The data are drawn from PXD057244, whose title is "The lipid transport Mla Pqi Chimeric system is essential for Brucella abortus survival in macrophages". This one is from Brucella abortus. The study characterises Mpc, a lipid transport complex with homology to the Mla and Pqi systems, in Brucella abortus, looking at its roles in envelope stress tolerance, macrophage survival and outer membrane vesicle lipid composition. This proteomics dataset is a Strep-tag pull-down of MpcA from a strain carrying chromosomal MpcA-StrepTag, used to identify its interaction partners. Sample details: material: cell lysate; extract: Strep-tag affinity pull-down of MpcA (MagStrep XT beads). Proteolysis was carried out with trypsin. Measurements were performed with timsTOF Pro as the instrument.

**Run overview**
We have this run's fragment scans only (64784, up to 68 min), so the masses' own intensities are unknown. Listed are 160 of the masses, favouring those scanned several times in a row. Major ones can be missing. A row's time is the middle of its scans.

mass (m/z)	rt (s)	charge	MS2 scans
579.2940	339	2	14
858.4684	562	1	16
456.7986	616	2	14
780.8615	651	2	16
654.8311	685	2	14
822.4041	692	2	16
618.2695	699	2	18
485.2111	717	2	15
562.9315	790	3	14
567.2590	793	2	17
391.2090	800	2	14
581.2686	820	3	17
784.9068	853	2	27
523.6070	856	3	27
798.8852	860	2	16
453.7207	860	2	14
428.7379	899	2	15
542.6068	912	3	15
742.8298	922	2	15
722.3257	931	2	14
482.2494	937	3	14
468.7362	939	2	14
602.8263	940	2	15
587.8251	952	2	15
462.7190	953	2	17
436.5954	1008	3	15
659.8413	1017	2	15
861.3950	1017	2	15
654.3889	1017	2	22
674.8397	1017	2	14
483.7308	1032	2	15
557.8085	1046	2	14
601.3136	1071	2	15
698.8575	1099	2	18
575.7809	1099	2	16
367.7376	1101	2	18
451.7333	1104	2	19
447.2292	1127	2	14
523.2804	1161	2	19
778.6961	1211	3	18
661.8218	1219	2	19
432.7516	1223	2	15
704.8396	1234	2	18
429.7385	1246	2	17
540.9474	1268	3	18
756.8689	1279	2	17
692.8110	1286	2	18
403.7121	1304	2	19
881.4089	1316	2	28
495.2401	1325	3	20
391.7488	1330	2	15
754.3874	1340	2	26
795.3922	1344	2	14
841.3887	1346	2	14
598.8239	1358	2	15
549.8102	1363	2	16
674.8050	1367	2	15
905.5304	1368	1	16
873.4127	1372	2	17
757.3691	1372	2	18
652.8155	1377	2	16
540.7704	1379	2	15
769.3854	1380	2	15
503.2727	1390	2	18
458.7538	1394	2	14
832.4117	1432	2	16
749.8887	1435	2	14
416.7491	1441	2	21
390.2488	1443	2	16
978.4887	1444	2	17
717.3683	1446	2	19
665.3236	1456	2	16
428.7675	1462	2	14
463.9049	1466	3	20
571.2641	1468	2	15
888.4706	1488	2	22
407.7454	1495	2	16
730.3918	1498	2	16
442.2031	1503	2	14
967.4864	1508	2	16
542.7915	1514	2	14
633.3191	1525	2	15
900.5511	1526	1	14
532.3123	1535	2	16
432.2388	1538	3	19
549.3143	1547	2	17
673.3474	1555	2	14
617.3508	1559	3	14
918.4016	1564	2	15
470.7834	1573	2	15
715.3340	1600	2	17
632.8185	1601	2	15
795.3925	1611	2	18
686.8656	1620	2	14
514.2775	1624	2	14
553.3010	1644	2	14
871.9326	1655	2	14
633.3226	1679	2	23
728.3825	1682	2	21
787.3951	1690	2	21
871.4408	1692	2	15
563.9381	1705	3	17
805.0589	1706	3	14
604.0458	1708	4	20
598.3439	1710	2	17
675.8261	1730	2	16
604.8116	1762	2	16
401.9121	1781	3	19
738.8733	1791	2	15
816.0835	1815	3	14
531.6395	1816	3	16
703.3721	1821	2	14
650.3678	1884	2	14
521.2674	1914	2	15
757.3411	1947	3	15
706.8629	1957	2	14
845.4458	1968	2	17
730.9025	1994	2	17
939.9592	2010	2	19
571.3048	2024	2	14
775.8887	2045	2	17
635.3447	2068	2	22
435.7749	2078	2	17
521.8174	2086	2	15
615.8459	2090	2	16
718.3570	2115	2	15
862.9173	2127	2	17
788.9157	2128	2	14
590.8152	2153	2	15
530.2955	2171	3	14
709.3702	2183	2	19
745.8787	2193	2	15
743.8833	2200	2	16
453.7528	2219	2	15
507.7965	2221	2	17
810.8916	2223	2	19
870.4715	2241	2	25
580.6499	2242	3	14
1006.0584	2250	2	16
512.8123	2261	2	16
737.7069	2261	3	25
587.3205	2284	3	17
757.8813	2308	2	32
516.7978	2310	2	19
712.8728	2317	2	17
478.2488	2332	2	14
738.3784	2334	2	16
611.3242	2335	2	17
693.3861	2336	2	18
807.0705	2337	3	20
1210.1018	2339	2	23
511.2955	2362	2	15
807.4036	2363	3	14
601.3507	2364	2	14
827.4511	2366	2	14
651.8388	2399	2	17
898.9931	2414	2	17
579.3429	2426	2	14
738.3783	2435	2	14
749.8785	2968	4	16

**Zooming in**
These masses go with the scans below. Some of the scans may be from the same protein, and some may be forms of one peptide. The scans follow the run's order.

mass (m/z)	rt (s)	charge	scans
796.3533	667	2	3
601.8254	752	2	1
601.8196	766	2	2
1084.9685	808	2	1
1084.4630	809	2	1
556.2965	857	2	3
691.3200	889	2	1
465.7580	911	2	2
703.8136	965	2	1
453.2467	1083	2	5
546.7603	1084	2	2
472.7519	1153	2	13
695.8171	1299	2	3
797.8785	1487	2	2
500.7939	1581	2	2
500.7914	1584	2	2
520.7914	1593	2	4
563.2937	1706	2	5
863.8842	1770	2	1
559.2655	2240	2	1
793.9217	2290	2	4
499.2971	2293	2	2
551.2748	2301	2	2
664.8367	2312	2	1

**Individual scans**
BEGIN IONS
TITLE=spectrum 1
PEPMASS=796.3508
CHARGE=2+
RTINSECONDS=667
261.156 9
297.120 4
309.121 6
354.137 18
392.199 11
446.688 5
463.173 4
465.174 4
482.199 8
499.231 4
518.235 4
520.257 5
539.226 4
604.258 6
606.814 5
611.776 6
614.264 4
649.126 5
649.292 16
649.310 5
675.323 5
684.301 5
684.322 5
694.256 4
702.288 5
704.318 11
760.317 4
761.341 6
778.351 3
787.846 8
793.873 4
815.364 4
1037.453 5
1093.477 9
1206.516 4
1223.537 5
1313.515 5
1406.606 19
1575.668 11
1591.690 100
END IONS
Ranking:
#1 GQGQQGQMQEQMNK: 99%
Protein: TIGR02302 family protein (BruAb1_1960, Q57AS0)
Identified fragments: 261.16: y2, 354.14: b4-NH3, 392.20: y3, 482.20: b5-NH3, 499.23: b5, 520.26: y4, 539.23: b6-NH3, 649.29: y5, 684.30: b7, 760.32: y6-NH3, 787.85: precursor-NH3(2+), 1093.48: y9, 1313.52: b12-H2O, 1406.61: y12, 1591.69: precursor

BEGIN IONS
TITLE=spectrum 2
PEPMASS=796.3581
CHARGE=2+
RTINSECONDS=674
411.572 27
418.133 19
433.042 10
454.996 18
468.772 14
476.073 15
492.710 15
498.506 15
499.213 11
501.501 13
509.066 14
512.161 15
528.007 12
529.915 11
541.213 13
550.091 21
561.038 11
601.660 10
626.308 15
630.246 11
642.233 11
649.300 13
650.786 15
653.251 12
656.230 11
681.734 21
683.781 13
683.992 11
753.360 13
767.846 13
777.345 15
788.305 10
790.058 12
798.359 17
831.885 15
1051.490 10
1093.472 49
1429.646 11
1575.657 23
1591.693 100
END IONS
Ranking:
#1 GQGQQGQMQEQMNK: 90%
Protein: TIGR02302 family protein (BruAb1_1960, Q57AS0)
Identified fragments: 649.30: y5, 767.85: y13(2+), 777.35: y6, 1093.47: y9, 1591.69: precursor

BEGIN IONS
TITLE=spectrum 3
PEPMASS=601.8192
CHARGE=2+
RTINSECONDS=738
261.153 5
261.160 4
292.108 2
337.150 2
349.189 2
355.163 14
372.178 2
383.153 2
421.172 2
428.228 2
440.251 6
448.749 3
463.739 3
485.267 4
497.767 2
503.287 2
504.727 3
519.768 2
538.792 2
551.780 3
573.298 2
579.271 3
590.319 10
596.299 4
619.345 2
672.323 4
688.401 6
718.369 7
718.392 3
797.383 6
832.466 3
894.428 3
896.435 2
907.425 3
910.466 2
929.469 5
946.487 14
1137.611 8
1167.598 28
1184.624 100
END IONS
Ranking:
#1 QKDLQSDLQK: 90%
Protein: TIGR02302 family protein (BruAb1_1960, Q57AS0)
Identified fragments: 355.16: b3-NH3, 485.27: b4, 503.29: y4, 519.77: b9-H2O(2+), 573.30: y5-NH3, 590.32: y5, 596.30: b5-NH3, 718.37: y6, 797.38: b7-H2O, 910.47: b8-H2O, 929.47: y8-NH3, 946.49: y8

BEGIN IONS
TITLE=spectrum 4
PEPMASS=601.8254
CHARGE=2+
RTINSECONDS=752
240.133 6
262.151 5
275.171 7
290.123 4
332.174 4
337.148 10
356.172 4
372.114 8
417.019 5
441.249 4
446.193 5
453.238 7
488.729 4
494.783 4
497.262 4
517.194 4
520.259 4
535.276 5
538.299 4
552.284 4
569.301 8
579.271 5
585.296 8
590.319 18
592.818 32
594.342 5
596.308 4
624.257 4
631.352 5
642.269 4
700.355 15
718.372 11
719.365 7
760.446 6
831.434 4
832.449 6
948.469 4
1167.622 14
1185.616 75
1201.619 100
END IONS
Ranking:
#1 QKDLQSDLQK: 90%
Protein: TIGR02302 family protein (BruAb1_1960, Q57AS0)
Identified fragments: 240.13: b2-NH3, 275.17: y2, 520.26: b9-NH3(2+), 590.32: y5, 592.82: precursor-H2O(2+), 596.31: b5-NH3, 700.36: b6, 718.37: y6

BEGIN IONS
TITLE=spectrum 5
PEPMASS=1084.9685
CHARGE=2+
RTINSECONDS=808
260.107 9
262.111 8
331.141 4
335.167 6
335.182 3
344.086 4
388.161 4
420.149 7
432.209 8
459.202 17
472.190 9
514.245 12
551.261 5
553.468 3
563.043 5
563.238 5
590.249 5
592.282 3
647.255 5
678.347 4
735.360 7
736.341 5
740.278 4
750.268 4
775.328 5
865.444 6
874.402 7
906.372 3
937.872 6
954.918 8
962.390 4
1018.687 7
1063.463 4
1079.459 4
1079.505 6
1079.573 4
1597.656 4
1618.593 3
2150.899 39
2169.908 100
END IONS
Ranking:
#1 MQQAMGQEGQSQEGQSQGMK via the M+1 peak: 90%
Protein: TIGR02302 family protein (BruAb1_1960, Q57AS0)
Identified fragments: 260.11: b2, 388.16: b3, 459.20: b4, 590.25: b5, 647.26: b6, 735.36: y7, 775.33: b7, 954.92: y18(2+), 1079.46: y10

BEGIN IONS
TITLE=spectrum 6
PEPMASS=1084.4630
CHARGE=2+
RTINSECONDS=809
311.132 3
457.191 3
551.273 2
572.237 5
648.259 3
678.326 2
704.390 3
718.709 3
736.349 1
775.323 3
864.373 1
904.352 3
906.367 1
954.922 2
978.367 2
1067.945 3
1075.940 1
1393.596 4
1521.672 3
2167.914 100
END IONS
Ranking:
#1 MQQAMGQEGQSQEGQSQGMK: 90%
Protein: TIGR02302 family protein (BruAb1_1960, Q57AS0)
Identified fragments: 572.24: b5-H2O, 678.33: y6, 775.32: b7, 864.37: y8, 904.35: b8, 954.92: y18(2+), 1075.94: precursor-NH3(2+), 1393.60: y13, 1521.67: y14, 2167.91: precursor

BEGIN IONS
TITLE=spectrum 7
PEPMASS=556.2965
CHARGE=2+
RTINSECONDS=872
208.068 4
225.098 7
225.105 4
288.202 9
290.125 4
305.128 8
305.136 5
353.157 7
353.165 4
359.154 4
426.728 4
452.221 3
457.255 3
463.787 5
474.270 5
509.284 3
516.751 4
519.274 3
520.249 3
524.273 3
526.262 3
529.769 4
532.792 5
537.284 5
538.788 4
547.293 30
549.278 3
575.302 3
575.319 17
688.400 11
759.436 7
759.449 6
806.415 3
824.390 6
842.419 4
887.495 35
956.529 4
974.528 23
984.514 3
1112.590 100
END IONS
Ranking:
#1 HSQALTGEIR: 99%
Protein: 3-phosphoshikimate 1-carboxyvinyltransferase (aroA, P0C100)
Identified fragments: 225.10: b2, 288.20: y2, 353.16: b3, 474.27: y4, 509.28: a5, 519.27: b5-H2O, 520.25: b5-NH3, 537.28: b5, 547.29: precursor-H2O(2+), 575.32: y5, 688.40: y6, 759.44: y7, 824.39: b8, 887.50: y8, 974.53: y9

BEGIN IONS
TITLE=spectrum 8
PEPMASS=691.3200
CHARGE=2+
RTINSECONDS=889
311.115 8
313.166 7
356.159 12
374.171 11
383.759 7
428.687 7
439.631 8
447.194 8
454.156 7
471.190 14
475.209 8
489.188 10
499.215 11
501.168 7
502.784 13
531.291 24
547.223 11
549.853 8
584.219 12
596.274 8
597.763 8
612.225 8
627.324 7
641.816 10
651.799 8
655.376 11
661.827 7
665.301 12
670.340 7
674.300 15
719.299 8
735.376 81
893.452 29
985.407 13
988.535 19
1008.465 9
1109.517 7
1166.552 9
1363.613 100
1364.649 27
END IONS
Ranking:
#1 QSGTDGTGFGNNVK: 90%
Protein: TIGR02302 family protein (BruAb1_1960, Q57AS0)
Identified fragments: 356.16: b4-H2O, 374.17: b4, 471.19: b5-H2O, 489.19: b5, 531.29: y5, 735.38: y7, 893.45: y9, 1008.47: y10, 1109.52: y11, 1166.55: y12

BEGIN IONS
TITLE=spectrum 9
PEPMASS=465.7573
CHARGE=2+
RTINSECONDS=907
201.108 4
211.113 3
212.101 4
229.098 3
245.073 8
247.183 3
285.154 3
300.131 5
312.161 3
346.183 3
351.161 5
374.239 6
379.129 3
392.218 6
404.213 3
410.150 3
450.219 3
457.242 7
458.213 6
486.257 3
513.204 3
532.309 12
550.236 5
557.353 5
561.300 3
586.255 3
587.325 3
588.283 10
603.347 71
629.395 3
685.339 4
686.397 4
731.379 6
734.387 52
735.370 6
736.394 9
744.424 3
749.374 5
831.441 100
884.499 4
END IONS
Ranking:
#1 VPMASAQVK: 99%
Protein: 3-phosphoshikimate 1-carboxyvinyltransferase (aroA, P0C100)
Identified fragments: 374.24: y3, 457.24: precursor-NH3(2+), 532.31: y5, 603.35: y6, 685.34: b7, 734.39: y7, 831.44: y8

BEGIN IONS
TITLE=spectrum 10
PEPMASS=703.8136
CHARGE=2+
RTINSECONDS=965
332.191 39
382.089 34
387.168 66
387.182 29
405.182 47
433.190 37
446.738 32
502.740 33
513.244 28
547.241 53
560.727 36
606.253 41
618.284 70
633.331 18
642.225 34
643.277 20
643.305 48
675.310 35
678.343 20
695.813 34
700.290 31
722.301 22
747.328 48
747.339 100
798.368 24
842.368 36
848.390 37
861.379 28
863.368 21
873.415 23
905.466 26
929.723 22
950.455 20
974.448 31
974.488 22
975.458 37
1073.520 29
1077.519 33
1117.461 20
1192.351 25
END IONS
Ranking:
#1 EM(+15.99)GVQVEAAEGDR: 99%
Protein: 3-phosphoshikimate 1-carboxyvinyltransferase (aroA, P0C100)
Identified fragments: 547.24: y5, 618.28: y6, 643.28: b6-NH3, 747.33: y7, 842.37: b8-H2O, 974.45: y9, 975.46: y9 M+1, 1073.52: y10, 1117.46: b11

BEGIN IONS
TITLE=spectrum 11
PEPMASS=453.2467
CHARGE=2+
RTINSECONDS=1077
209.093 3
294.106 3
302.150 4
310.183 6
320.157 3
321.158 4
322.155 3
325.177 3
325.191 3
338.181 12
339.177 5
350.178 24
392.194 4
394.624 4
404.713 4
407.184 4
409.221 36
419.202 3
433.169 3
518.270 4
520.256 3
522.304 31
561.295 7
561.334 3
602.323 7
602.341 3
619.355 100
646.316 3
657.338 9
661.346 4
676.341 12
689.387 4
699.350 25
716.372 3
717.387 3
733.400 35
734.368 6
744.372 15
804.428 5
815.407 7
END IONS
Ranking:
#1 TANPIAYR: 99%
Protein: 3-phosphoshikimate 1-carboxyvinyltransferase (aroA, P0C100)
Identified fragments: 310.18: y5(2+), 321.16: y2-NH3, 338.18: y2, 392.19: y3-NH3, 409.22: y3, 522.30: y4, 602.32: y5-NH3, 619.36: y5, 716.37: y6-NH3, 733.40: y6, 804.43: y7

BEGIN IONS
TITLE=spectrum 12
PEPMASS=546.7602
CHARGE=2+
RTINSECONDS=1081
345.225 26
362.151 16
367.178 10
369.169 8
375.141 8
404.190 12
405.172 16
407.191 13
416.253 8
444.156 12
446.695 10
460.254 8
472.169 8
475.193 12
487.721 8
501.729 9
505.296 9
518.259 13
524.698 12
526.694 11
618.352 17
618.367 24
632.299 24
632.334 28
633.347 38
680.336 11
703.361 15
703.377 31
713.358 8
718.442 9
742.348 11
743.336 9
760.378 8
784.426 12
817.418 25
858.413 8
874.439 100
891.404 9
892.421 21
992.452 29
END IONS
Ranking:
#1 SMGNATDALGR: 98%
Protein: TIGR02302 family protein (BruAb1_1960, Q57AS0)
Identified fragments: 345.23: y3, 444.16: b5-NH3, 632.33: y6, 703.38: y7, 817.42: y8, 874.44: y9

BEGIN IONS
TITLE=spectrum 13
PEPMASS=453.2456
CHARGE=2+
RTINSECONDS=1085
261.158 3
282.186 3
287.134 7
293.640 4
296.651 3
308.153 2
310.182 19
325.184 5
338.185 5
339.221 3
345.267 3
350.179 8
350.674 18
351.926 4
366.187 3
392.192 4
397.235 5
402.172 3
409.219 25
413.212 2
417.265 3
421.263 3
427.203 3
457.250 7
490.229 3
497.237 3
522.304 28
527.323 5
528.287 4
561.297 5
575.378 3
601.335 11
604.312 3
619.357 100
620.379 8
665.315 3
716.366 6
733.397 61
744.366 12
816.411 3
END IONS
Same precursor as scan 11 and at about the same time. Recurring here: scan 11's y2, y3, y4, y5, y5(2+) and y6.
Ranking:
#1 TANPIAYR: 99%
Protein: 3-phosphoshikimate 1-carboxyvinyltransferase (aroA, P0C100)
Identified fragments: 287.13: b3, 310.18: y5(2+), 338.19: y2, 392.19: y3-NH3, 409.22: y3, 522.30: y4, 619.36: y5, 716.37: y6-NH3, 733.40: y6

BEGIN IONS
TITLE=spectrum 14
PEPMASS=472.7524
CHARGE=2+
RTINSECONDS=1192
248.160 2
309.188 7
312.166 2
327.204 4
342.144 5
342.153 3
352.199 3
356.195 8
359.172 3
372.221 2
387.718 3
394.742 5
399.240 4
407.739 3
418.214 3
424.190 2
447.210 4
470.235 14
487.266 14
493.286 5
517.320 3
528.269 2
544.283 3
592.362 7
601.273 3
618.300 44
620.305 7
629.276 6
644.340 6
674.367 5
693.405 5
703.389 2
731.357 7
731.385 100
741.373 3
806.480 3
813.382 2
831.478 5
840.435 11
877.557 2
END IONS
Ranking:
#1 NVLMNPTR: 90%
Protein: 3-phosphoshikimate 1-carboxyvinyltransferase (aroA, P0C100)
Identified fragments: 309.19: b3-H2O, 327.20: b3, 356.20: y3-NH3, 359.17: internal LMN, 470.24: y4-NH3, 487.27: y4, 601.27: y5-NH3, 618.30: y5, 731.39: y6

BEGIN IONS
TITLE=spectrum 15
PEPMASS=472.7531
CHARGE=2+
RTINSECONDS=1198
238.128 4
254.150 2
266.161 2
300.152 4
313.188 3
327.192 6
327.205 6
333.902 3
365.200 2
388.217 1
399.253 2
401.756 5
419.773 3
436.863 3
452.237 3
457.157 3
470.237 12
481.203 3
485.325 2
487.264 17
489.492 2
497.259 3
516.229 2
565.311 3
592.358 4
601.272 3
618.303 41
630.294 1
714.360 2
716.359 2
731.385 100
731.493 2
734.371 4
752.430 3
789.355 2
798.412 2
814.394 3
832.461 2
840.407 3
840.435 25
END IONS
Same precursor as scan 14 and at about the same time. Shared peaks include that scan's b3, y4, y5 and y6.
Ranking:
#1 NVLMNPTR: 90%
Protein: 3-phosphoshikimate 1-carboxyvinyltransferase (aroA, P0C100)
Identified fragments: 327.21: b3, 470.24: y4-NH3, 487.26: y4, 601.27: y5-NH3, 618.30: y5, 714.36: y6-NH3, 731.39: y6

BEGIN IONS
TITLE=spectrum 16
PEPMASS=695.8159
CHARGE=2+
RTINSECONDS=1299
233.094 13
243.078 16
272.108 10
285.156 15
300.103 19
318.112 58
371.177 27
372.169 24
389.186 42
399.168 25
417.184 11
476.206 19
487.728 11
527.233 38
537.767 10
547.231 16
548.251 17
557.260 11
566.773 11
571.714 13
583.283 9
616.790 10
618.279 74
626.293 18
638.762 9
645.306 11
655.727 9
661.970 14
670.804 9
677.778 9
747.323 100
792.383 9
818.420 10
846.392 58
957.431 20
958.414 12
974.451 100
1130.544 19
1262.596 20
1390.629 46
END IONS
Against scan 10, this peptide measures about 16.00 Da lighter. The peaks in common include that scan's y6, y7 and y9.
Ranking:
#1 EMGVQVEAAEGDR: 99%
Protein: 3-phosphoshikimate 1-carboxyvinyltransferase (aroA, P0C100)
Identified fragments: 233.09: a2, 243.08: b2-H2O, 285.16: internal GVQ, 300.10: b3-H2O, 318.11: b3, 389.19: a4, 399.17: b4-H2O, 417.18: b4, 476.21: y4, 487.73: y9(2+), 527.23: b5-H2O, 557.26: y11-NH3(2+), 618.28: y6, 626.29: b6-H2O, 747.32: y7, 846.39: y8, 957.43: y9-NH3, 974.45: y9, 1130.54: y11, 1390.63: precursor

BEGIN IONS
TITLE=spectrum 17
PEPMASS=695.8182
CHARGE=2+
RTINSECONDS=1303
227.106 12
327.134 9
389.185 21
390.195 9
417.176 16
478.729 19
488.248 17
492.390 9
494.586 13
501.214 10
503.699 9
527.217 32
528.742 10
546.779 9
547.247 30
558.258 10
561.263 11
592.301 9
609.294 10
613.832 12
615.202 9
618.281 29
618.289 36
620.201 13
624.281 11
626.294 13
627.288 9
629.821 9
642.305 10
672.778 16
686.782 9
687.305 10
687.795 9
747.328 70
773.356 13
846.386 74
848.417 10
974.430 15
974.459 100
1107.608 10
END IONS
The same precursor as scan 16 and at about the same time. Shared peaks include scan 16's b4, y6, y7, y8 and y9.
Ranking:
#1 EMGVQVEAAEGDR: 90%
Protein: 3-phosphoshikimate 1-carboxyvinyltransferase (aroA, P0C100)
Identified fragments: 389.19: a4, 417.18: b4, 478.73: y9-H2O(2+), 528.74: y10-NH3(2+), 547.25: y5, 618.28: y6, 626.29: b6-H2O, 627.29: b6-NH3, 687.31: precursor-NH3(2+), 747.33: y7, 773.36: b7, 846.39: y8, 974.46: y9

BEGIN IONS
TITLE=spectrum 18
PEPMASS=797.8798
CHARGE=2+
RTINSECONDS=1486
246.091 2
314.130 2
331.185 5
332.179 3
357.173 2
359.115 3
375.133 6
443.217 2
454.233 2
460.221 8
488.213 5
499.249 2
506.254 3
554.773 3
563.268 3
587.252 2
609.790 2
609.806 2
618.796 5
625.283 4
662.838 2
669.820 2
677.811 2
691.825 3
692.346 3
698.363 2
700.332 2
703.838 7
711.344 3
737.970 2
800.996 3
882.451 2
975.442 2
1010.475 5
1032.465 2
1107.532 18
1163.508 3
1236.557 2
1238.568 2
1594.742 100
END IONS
Ranking:
#1 GMGIEPGKDFSEAEK: 99%
Protein: TIGR02302 family protein (BruAb1_1960, Q57AS0)
Identified fragments: 246.09: b3, 443.22: b9(2+), 460.22: a5, 488.21: b5, 563.27: y5, 609.79: y11-H2O(2+), 618.80: y11(2+), 703.84: y13(2+), 1010.48: y9, 1032.47: b10, 1107.53: y10, 1236.56: y11, 1594.74: precursor

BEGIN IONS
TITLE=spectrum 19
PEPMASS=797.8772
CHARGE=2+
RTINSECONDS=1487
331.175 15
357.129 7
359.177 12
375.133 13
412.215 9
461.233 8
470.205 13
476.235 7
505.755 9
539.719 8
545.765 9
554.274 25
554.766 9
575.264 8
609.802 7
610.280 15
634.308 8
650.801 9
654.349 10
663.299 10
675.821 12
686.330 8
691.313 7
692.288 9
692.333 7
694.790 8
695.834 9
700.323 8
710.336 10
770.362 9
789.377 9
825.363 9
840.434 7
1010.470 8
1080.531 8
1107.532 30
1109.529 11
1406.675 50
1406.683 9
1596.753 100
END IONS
Ranking:
#1 GMGIEPGKDFSEAEK: 99%
Protein: TIGR02302 family protein (BruAb1_1960, Q57AS0)
Identified fragments: 359.18: b4, 470.21: b5-H2O, 476.24: y4, 554.27: y10(2+), 610.28: y11-NH3(2+), 692.33: y6-H2O, 710.34: y6, 825.36: y7, 1010.47: y9, 1107.53: y10, 1406.68: y13

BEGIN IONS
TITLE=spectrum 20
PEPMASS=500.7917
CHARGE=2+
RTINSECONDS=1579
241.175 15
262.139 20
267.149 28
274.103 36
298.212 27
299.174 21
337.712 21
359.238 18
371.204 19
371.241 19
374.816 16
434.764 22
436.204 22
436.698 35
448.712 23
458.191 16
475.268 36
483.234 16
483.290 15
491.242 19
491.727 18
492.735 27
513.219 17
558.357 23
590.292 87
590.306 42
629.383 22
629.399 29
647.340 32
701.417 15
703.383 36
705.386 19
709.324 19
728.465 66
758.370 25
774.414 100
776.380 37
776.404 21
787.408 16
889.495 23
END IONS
Ranking:
#1 ILALDATQR: 99%
Protein: TIGR02302 family protein (BruAb1_1960, Q57AS0)
Identified fragments: 298.21: b3, 475.27: y4, 590.29: y5, 703.38: y6, 774.41: y7

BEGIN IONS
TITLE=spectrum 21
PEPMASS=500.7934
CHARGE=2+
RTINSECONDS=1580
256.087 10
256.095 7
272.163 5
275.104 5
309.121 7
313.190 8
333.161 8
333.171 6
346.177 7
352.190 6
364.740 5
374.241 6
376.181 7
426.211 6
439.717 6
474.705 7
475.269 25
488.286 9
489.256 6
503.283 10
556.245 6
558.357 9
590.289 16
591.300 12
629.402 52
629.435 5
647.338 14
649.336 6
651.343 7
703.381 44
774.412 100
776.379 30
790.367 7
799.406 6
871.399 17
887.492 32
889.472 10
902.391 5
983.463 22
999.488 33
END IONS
Same precursor as scan 20 and at about the same time. Shared peaks include that scan's y4, y5, y6 and y7.
Ranking:
#1 ILALDATQR: 99%
Protein: TIGR02302 family protein (BruAb1_1960, Q57AS0)
Identified fragments: 352.19: y6(2+), 475.27: y4, 590.29: y5, 703.38: y6, 774.41: y7, 887.49: y8

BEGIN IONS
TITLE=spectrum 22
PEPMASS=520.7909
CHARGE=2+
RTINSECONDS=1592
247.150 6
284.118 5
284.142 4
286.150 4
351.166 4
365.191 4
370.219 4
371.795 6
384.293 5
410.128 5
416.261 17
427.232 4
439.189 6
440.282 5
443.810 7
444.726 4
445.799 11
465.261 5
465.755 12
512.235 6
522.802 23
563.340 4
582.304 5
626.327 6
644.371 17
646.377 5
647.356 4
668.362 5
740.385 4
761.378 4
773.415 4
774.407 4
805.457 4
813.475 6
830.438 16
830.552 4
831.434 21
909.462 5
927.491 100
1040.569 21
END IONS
Ranking:
#1 IPGEIDIQR: 99%
Protein: TIGR02302 family protein (BruAb1_1960, Q57AS0)
Identified fragments: 286.15: y2-NH3, 416.26: y3, 512.24: internal PGEID, 644.37: y5, 773.42: y6, 830.44: y7, 927.49: y8, 1040.57: precursor

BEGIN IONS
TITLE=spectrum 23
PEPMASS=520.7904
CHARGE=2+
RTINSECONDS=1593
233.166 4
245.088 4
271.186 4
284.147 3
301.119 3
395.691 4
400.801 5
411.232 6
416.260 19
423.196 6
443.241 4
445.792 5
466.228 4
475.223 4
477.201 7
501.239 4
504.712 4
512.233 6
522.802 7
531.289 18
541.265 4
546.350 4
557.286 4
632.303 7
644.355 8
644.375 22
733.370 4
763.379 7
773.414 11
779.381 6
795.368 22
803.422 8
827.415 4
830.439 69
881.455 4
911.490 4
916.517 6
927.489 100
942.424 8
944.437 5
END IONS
Same precursor as scan 22 and at about the same time. Recurring here: scan 22's y3, y5, y6, y7 and y8.
Ranking:
#1 IPGEIDIQR: 99%
Protein: TIGR02302 family protein (BruAb1_1960, Q57AS0)
Identified fragments: 416.26: y3, 512.23: internal PGEID, 531.29: y4, 644.38: y5, 773.41: y6, 830.44: y7, 927.49: y8

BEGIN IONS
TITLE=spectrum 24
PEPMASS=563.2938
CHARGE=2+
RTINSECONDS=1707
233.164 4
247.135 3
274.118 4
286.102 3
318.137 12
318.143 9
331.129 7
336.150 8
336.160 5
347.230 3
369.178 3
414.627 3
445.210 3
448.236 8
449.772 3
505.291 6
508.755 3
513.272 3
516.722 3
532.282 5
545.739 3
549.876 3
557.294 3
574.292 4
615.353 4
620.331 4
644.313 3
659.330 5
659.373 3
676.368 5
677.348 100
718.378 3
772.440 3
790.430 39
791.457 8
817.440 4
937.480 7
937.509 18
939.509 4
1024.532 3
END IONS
Ranking:
#1 TSFIGDASLSK: 99%
Protein: 3-phosphoshikimate 1-carboxyvinyltransferase (aroA, P0C100)
Identified fragments: 318.14: b3-H2O, 336.16: b3, 347.23: y3, 505.29: y5, 620.33: y6, 659.33: y7-H2O, 677.35: y7, 790.43: y8, 937.51: y9, 1024.53: y10

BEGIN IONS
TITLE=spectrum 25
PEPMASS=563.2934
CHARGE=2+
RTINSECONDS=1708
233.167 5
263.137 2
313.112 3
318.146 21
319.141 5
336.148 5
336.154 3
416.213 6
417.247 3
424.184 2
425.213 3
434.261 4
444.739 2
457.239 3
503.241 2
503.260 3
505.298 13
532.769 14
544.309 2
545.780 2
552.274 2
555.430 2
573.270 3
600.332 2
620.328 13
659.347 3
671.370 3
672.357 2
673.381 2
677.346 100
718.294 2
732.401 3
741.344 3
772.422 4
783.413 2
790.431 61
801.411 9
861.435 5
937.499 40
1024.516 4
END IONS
The same precursor as scan 24 and at about the same time. The peaks in common include scan 24's b3, y5, y6, y7, y8 and y9.
Ranking:
#1 TSFIGDASLSK: 99%
Protein: 3-phosphoshikimate 1-carboxyvinyltransferase (aroA, P0C100)
Identified fragments: 318.15: b3-H2O, 336.15: b3, 434.26: y4, 505.30: y5, 620.33: y6, 677.35: y7, 772.42: y8-H2O, 790.43: y8, 937.50: y9

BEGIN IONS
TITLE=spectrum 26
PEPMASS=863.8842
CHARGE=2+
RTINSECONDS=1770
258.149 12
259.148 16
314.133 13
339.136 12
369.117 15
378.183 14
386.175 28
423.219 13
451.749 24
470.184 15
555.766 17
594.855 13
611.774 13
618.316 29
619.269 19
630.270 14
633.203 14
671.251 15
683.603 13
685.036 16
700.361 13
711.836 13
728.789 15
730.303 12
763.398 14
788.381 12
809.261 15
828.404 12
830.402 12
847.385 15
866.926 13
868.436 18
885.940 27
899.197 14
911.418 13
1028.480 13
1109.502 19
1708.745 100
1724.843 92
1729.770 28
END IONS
Ranking:
#1 QQETMNETFDLDQK: 60%
Protein: TIGR02302 family protein (BruAb1_1960, Q57AS0), if the peptide is right
Identified fragments: 258.15: y2-NH3, 470.18: b4-NH3, 611.77: y10-H2O(2+), 618.32: y5, 1109.50: y9

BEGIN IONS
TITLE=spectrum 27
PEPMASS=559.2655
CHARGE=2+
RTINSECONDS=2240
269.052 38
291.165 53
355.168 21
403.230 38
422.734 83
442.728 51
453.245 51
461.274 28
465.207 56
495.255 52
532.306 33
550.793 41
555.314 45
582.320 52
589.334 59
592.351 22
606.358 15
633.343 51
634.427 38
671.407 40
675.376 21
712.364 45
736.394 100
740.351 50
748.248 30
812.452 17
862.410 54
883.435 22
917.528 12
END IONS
Ranking:
#1 SFM(+15.99)FGGLASGK: 90%
Protein: 3-phosphoshikimate 1-carboxyvinyltransferase (aroA, P0C100)
Identified fragments: 291.17: y3, 532.31: y6, 736.39: y8, 883.44: y9

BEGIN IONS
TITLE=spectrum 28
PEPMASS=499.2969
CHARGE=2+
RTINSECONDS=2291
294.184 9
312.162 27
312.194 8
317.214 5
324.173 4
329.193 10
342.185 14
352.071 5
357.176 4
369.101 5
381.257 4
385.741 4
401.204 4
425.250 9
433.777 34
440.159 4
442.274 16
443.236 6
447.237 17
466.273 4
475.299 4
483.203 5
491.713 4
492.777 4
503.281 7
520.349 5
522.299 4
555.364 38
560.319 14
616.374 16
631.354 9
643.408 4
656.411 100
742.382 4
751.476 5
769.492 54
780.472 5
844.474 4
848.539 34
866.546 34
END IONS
Ranking:
#1 MPLTLIGPR: 99%
Protein: 3-phosphoshikimate 1-carboxyvinyltransferase (aroA, P0C100)
Identified fragments: 294.18: internal PLT-H2O, 312.16: y3-NH3, 312.19: internal PLT, 324.17: b3-H2O, 329.19: y3, 342.19: b3, 425.25: y4-NH3, 433.78: y8(2+), 442.27: y4, 443.24: b4, 555.36: y5, 656.41: y6, 751.48: y7-H2O, 769.49: y7, 848.54: y8-H2O, 866.55: y8

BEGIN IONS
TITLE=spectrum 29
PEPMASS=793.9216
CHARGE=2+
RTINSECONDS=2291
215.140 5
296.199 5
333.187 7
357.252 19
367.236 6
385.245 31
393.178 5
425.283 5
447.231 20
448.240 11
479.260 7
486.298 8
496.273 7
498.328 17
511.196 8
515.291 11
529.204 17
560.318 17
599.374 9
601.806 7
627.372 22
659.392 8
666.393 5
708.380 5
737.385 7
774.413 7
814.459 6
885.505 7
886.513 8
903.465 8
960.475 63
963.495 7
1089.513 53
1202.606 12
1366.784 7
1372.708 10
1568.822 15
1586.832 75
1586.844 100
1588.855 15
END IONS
Ranking:
#1 ITGLLEGEDVINTGR: 99%
Protein: 3-phosphoshikimate 1-carboxyvinyltransferase (aroA, P0C100)
Identified fragments: 215.14: b2, 333.19: y3, 357.25: a4, 367.24: b4-H2O, 385.25: b4, 447.23: y4, 498.33: b5, 560.32: y5, 599.37: a6, 601.81: y11(2+), 627.37: b6, 659.39: y6, 666.39: b7-H2O, 737.39: y14(2+), 774.41: y7, 903.47: y8, 960.48: y9, 1089.51: y10, 1202.61: y11, 1372.71: y13, 1586.84: precursor

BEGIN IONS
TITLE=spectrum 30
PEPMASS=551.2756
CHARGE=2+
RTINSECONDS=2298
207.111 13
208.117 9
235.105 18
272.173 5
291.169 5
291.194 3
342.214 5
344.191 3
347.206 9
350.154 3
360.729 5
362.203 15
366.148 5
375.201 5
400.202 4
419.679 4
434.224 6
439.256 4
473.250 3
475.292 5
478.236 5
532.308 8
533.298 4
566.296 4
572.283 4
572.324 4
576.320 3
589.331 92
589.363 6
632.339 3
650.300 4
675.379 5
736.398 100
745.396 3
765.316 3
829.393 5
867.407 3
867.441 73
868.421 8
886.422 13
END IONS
Relative to scan 27, the neutral mass is about 15.98 Da lighter. The peaks in common include scan 27's y3, y6 and y8. Moved by the same mass: scan 27's y9 to 867.44.
Ranking:
#1 SFMFGGLASGK: 99%
Protein: 3-phosphoshikimate 1-carboxyvinyltransferase (aroA, P0C100)
Identified fragments: 207.11: a2, 235.11: b2, 291.17: y3, 344.19: y4-H2O, 362.20: y4, 366.15: b3, 375.20: internal FGGL, 434.22: y9(2+), 475.29: y5, 532.31: y6, 589.33: y7, 736.40: y8, 867.44: y9

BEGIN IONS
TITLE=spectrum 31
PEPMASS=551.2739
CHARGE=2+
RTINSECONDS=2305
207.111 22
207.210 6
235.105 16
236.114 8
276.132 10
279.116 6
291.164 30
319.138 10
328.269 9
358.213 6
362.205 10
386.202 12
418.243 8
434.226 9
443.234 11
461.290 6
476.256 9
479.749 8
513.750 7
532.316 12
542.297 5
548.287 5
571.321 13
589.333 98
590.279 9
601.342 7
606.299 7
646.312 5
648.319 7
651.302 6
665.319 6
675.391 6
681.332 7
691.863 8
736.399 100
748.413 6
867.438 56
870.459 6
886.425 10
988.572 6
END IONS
Same precursor as scan 30 and at about the same time. The peaks in common include scan 30's b2, y3, y4, y6, y7, y8, y9 and y9(2+).
Ranking:
#1 SFMFGGLASGK: 99%
Protein: 3-phosphoshikimate 1-carboxyvinyltransferase (aroA, P0C100)
Identified fragments: 207.11: a2, 235.11: b2, 279.12: internal FM, 291.16: y3, 362.21: y4, 434.23: y9(2+), 532.32: y6, 571.32: y7-H2O, 589.33: y7, 736.40: y8, 867.44: y9

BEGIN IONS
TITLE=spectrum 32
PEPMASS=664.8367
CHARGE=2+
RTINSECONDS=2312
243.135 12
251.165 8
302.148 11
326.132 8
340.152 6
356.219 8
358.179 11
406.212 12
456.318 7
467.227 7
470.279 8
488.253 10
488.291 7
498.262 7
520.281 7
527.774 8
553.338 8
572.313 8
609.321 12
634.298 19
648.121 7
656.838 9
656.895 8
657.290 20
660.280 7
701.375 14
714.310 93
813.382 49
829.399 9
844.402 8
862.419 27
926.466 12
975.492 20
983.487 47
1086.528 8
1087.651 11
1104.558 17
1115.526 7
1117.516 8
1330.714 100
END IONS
Ranking:
#1 LTMGLVGTYDMK: 90%
Protein: 3-phosphoshikimate 1-carboxyvinyltransferase (aroA, P0C100)
Identified fragments: 657.29: y5, 714.31: y6, 813.38: y7, 926.47: y8, 983.49: y9

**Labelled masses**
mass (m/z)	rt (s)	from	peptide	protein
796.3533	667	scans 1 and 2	GQGQQGQMQEQMNK	TIGR02302 family protein (Q57AS0)
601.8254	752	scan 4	QKDLQSDLQK	TIGR02302 family protein (Q57AS0)
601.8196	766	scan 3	QKDLQSDLQK	TIGR02302 family protein (Q57AS0)
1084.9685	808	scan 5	MQQAMGQEGQSQEGQSQGMK via the M+1 peak	TIGR02302 family protein (Q57AS0)
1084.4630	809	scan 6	MQQAMGQEGQSQEGQSQGMK	TIGR02302 family protein (Q57AS0)
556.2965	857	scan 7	HSQALTGEIR	aroA
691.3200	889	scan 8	QSGTDGTGFGNNVK	TIGR02302 family protein (Q57AS0)
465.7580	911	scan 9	VPMASAQVK	aroA
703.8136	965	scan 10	EM(+15.99)GVQVEAAEGDR	aroA
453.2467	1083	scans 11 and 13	TANPIAYR	aroA
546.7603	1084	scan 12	SMGNATDALGR	TIGR02302 family protein (Q57AS0)
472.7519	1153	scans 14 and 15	NVLMNPTR	aroA
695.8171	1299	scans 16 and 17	EMGVQVEAAEGDR	aroA
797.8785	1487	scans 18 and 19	GMGIEPGKDFSEAEK	TIGR02302 family protein (Q57AS0)
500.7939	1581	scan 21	ILALDATQR	TIGR02302 family protein (Q57AS0)
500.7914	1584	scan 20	ILALDATQR	TIGR02302 family protein (Q57AS0)
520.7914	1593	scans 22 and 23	IPGEIDIQR	TIGR02302 family protein (Q57AS0)
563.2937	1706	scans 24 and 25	TSFIGDASLSK	aroA
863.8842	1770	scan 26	QQETMNETFDLDQK (uncertain)	TIGR02302 family protein (Q57AS0), if the peptide is right
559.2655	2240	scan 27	SFM(+15.99)FGGLASGK	aroA
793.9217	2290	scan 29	ITGLLEGEDVINTGR	aroA
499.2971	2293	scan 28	MPLTLIGPR	aroA
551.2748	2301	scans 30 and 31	SFMFGGLASGK	aroA
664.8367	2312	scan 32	LTMGLVGTYDMK	aroA

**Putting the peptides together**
- Scans 1, 2, 3, 4, 5, 6, 8, 12, 18, 19, 20, 21, 22 and 23: 8 peptides of TIGR02302 family protein (BruAb1_1960, Q57AS0). These scans cover residues 455-463, 646-659, 733-742, 749-774, 802-821 and 832-854 of its 886 residues. Scan 26 may belong here too.
- Scans 7, 9, 10, 11, 13, 14, 15, 16, 17, 24, 25, 27, 28, 29, 30, 31 and 32: 10 peptides of 3-phosphoshikimate 1-carboxyvinyltransferase (aroA, P0C100). These scans cover residues 14-23, 34-44, 47-61, 105-127, 139-177 and 267-274 of its 450 residues.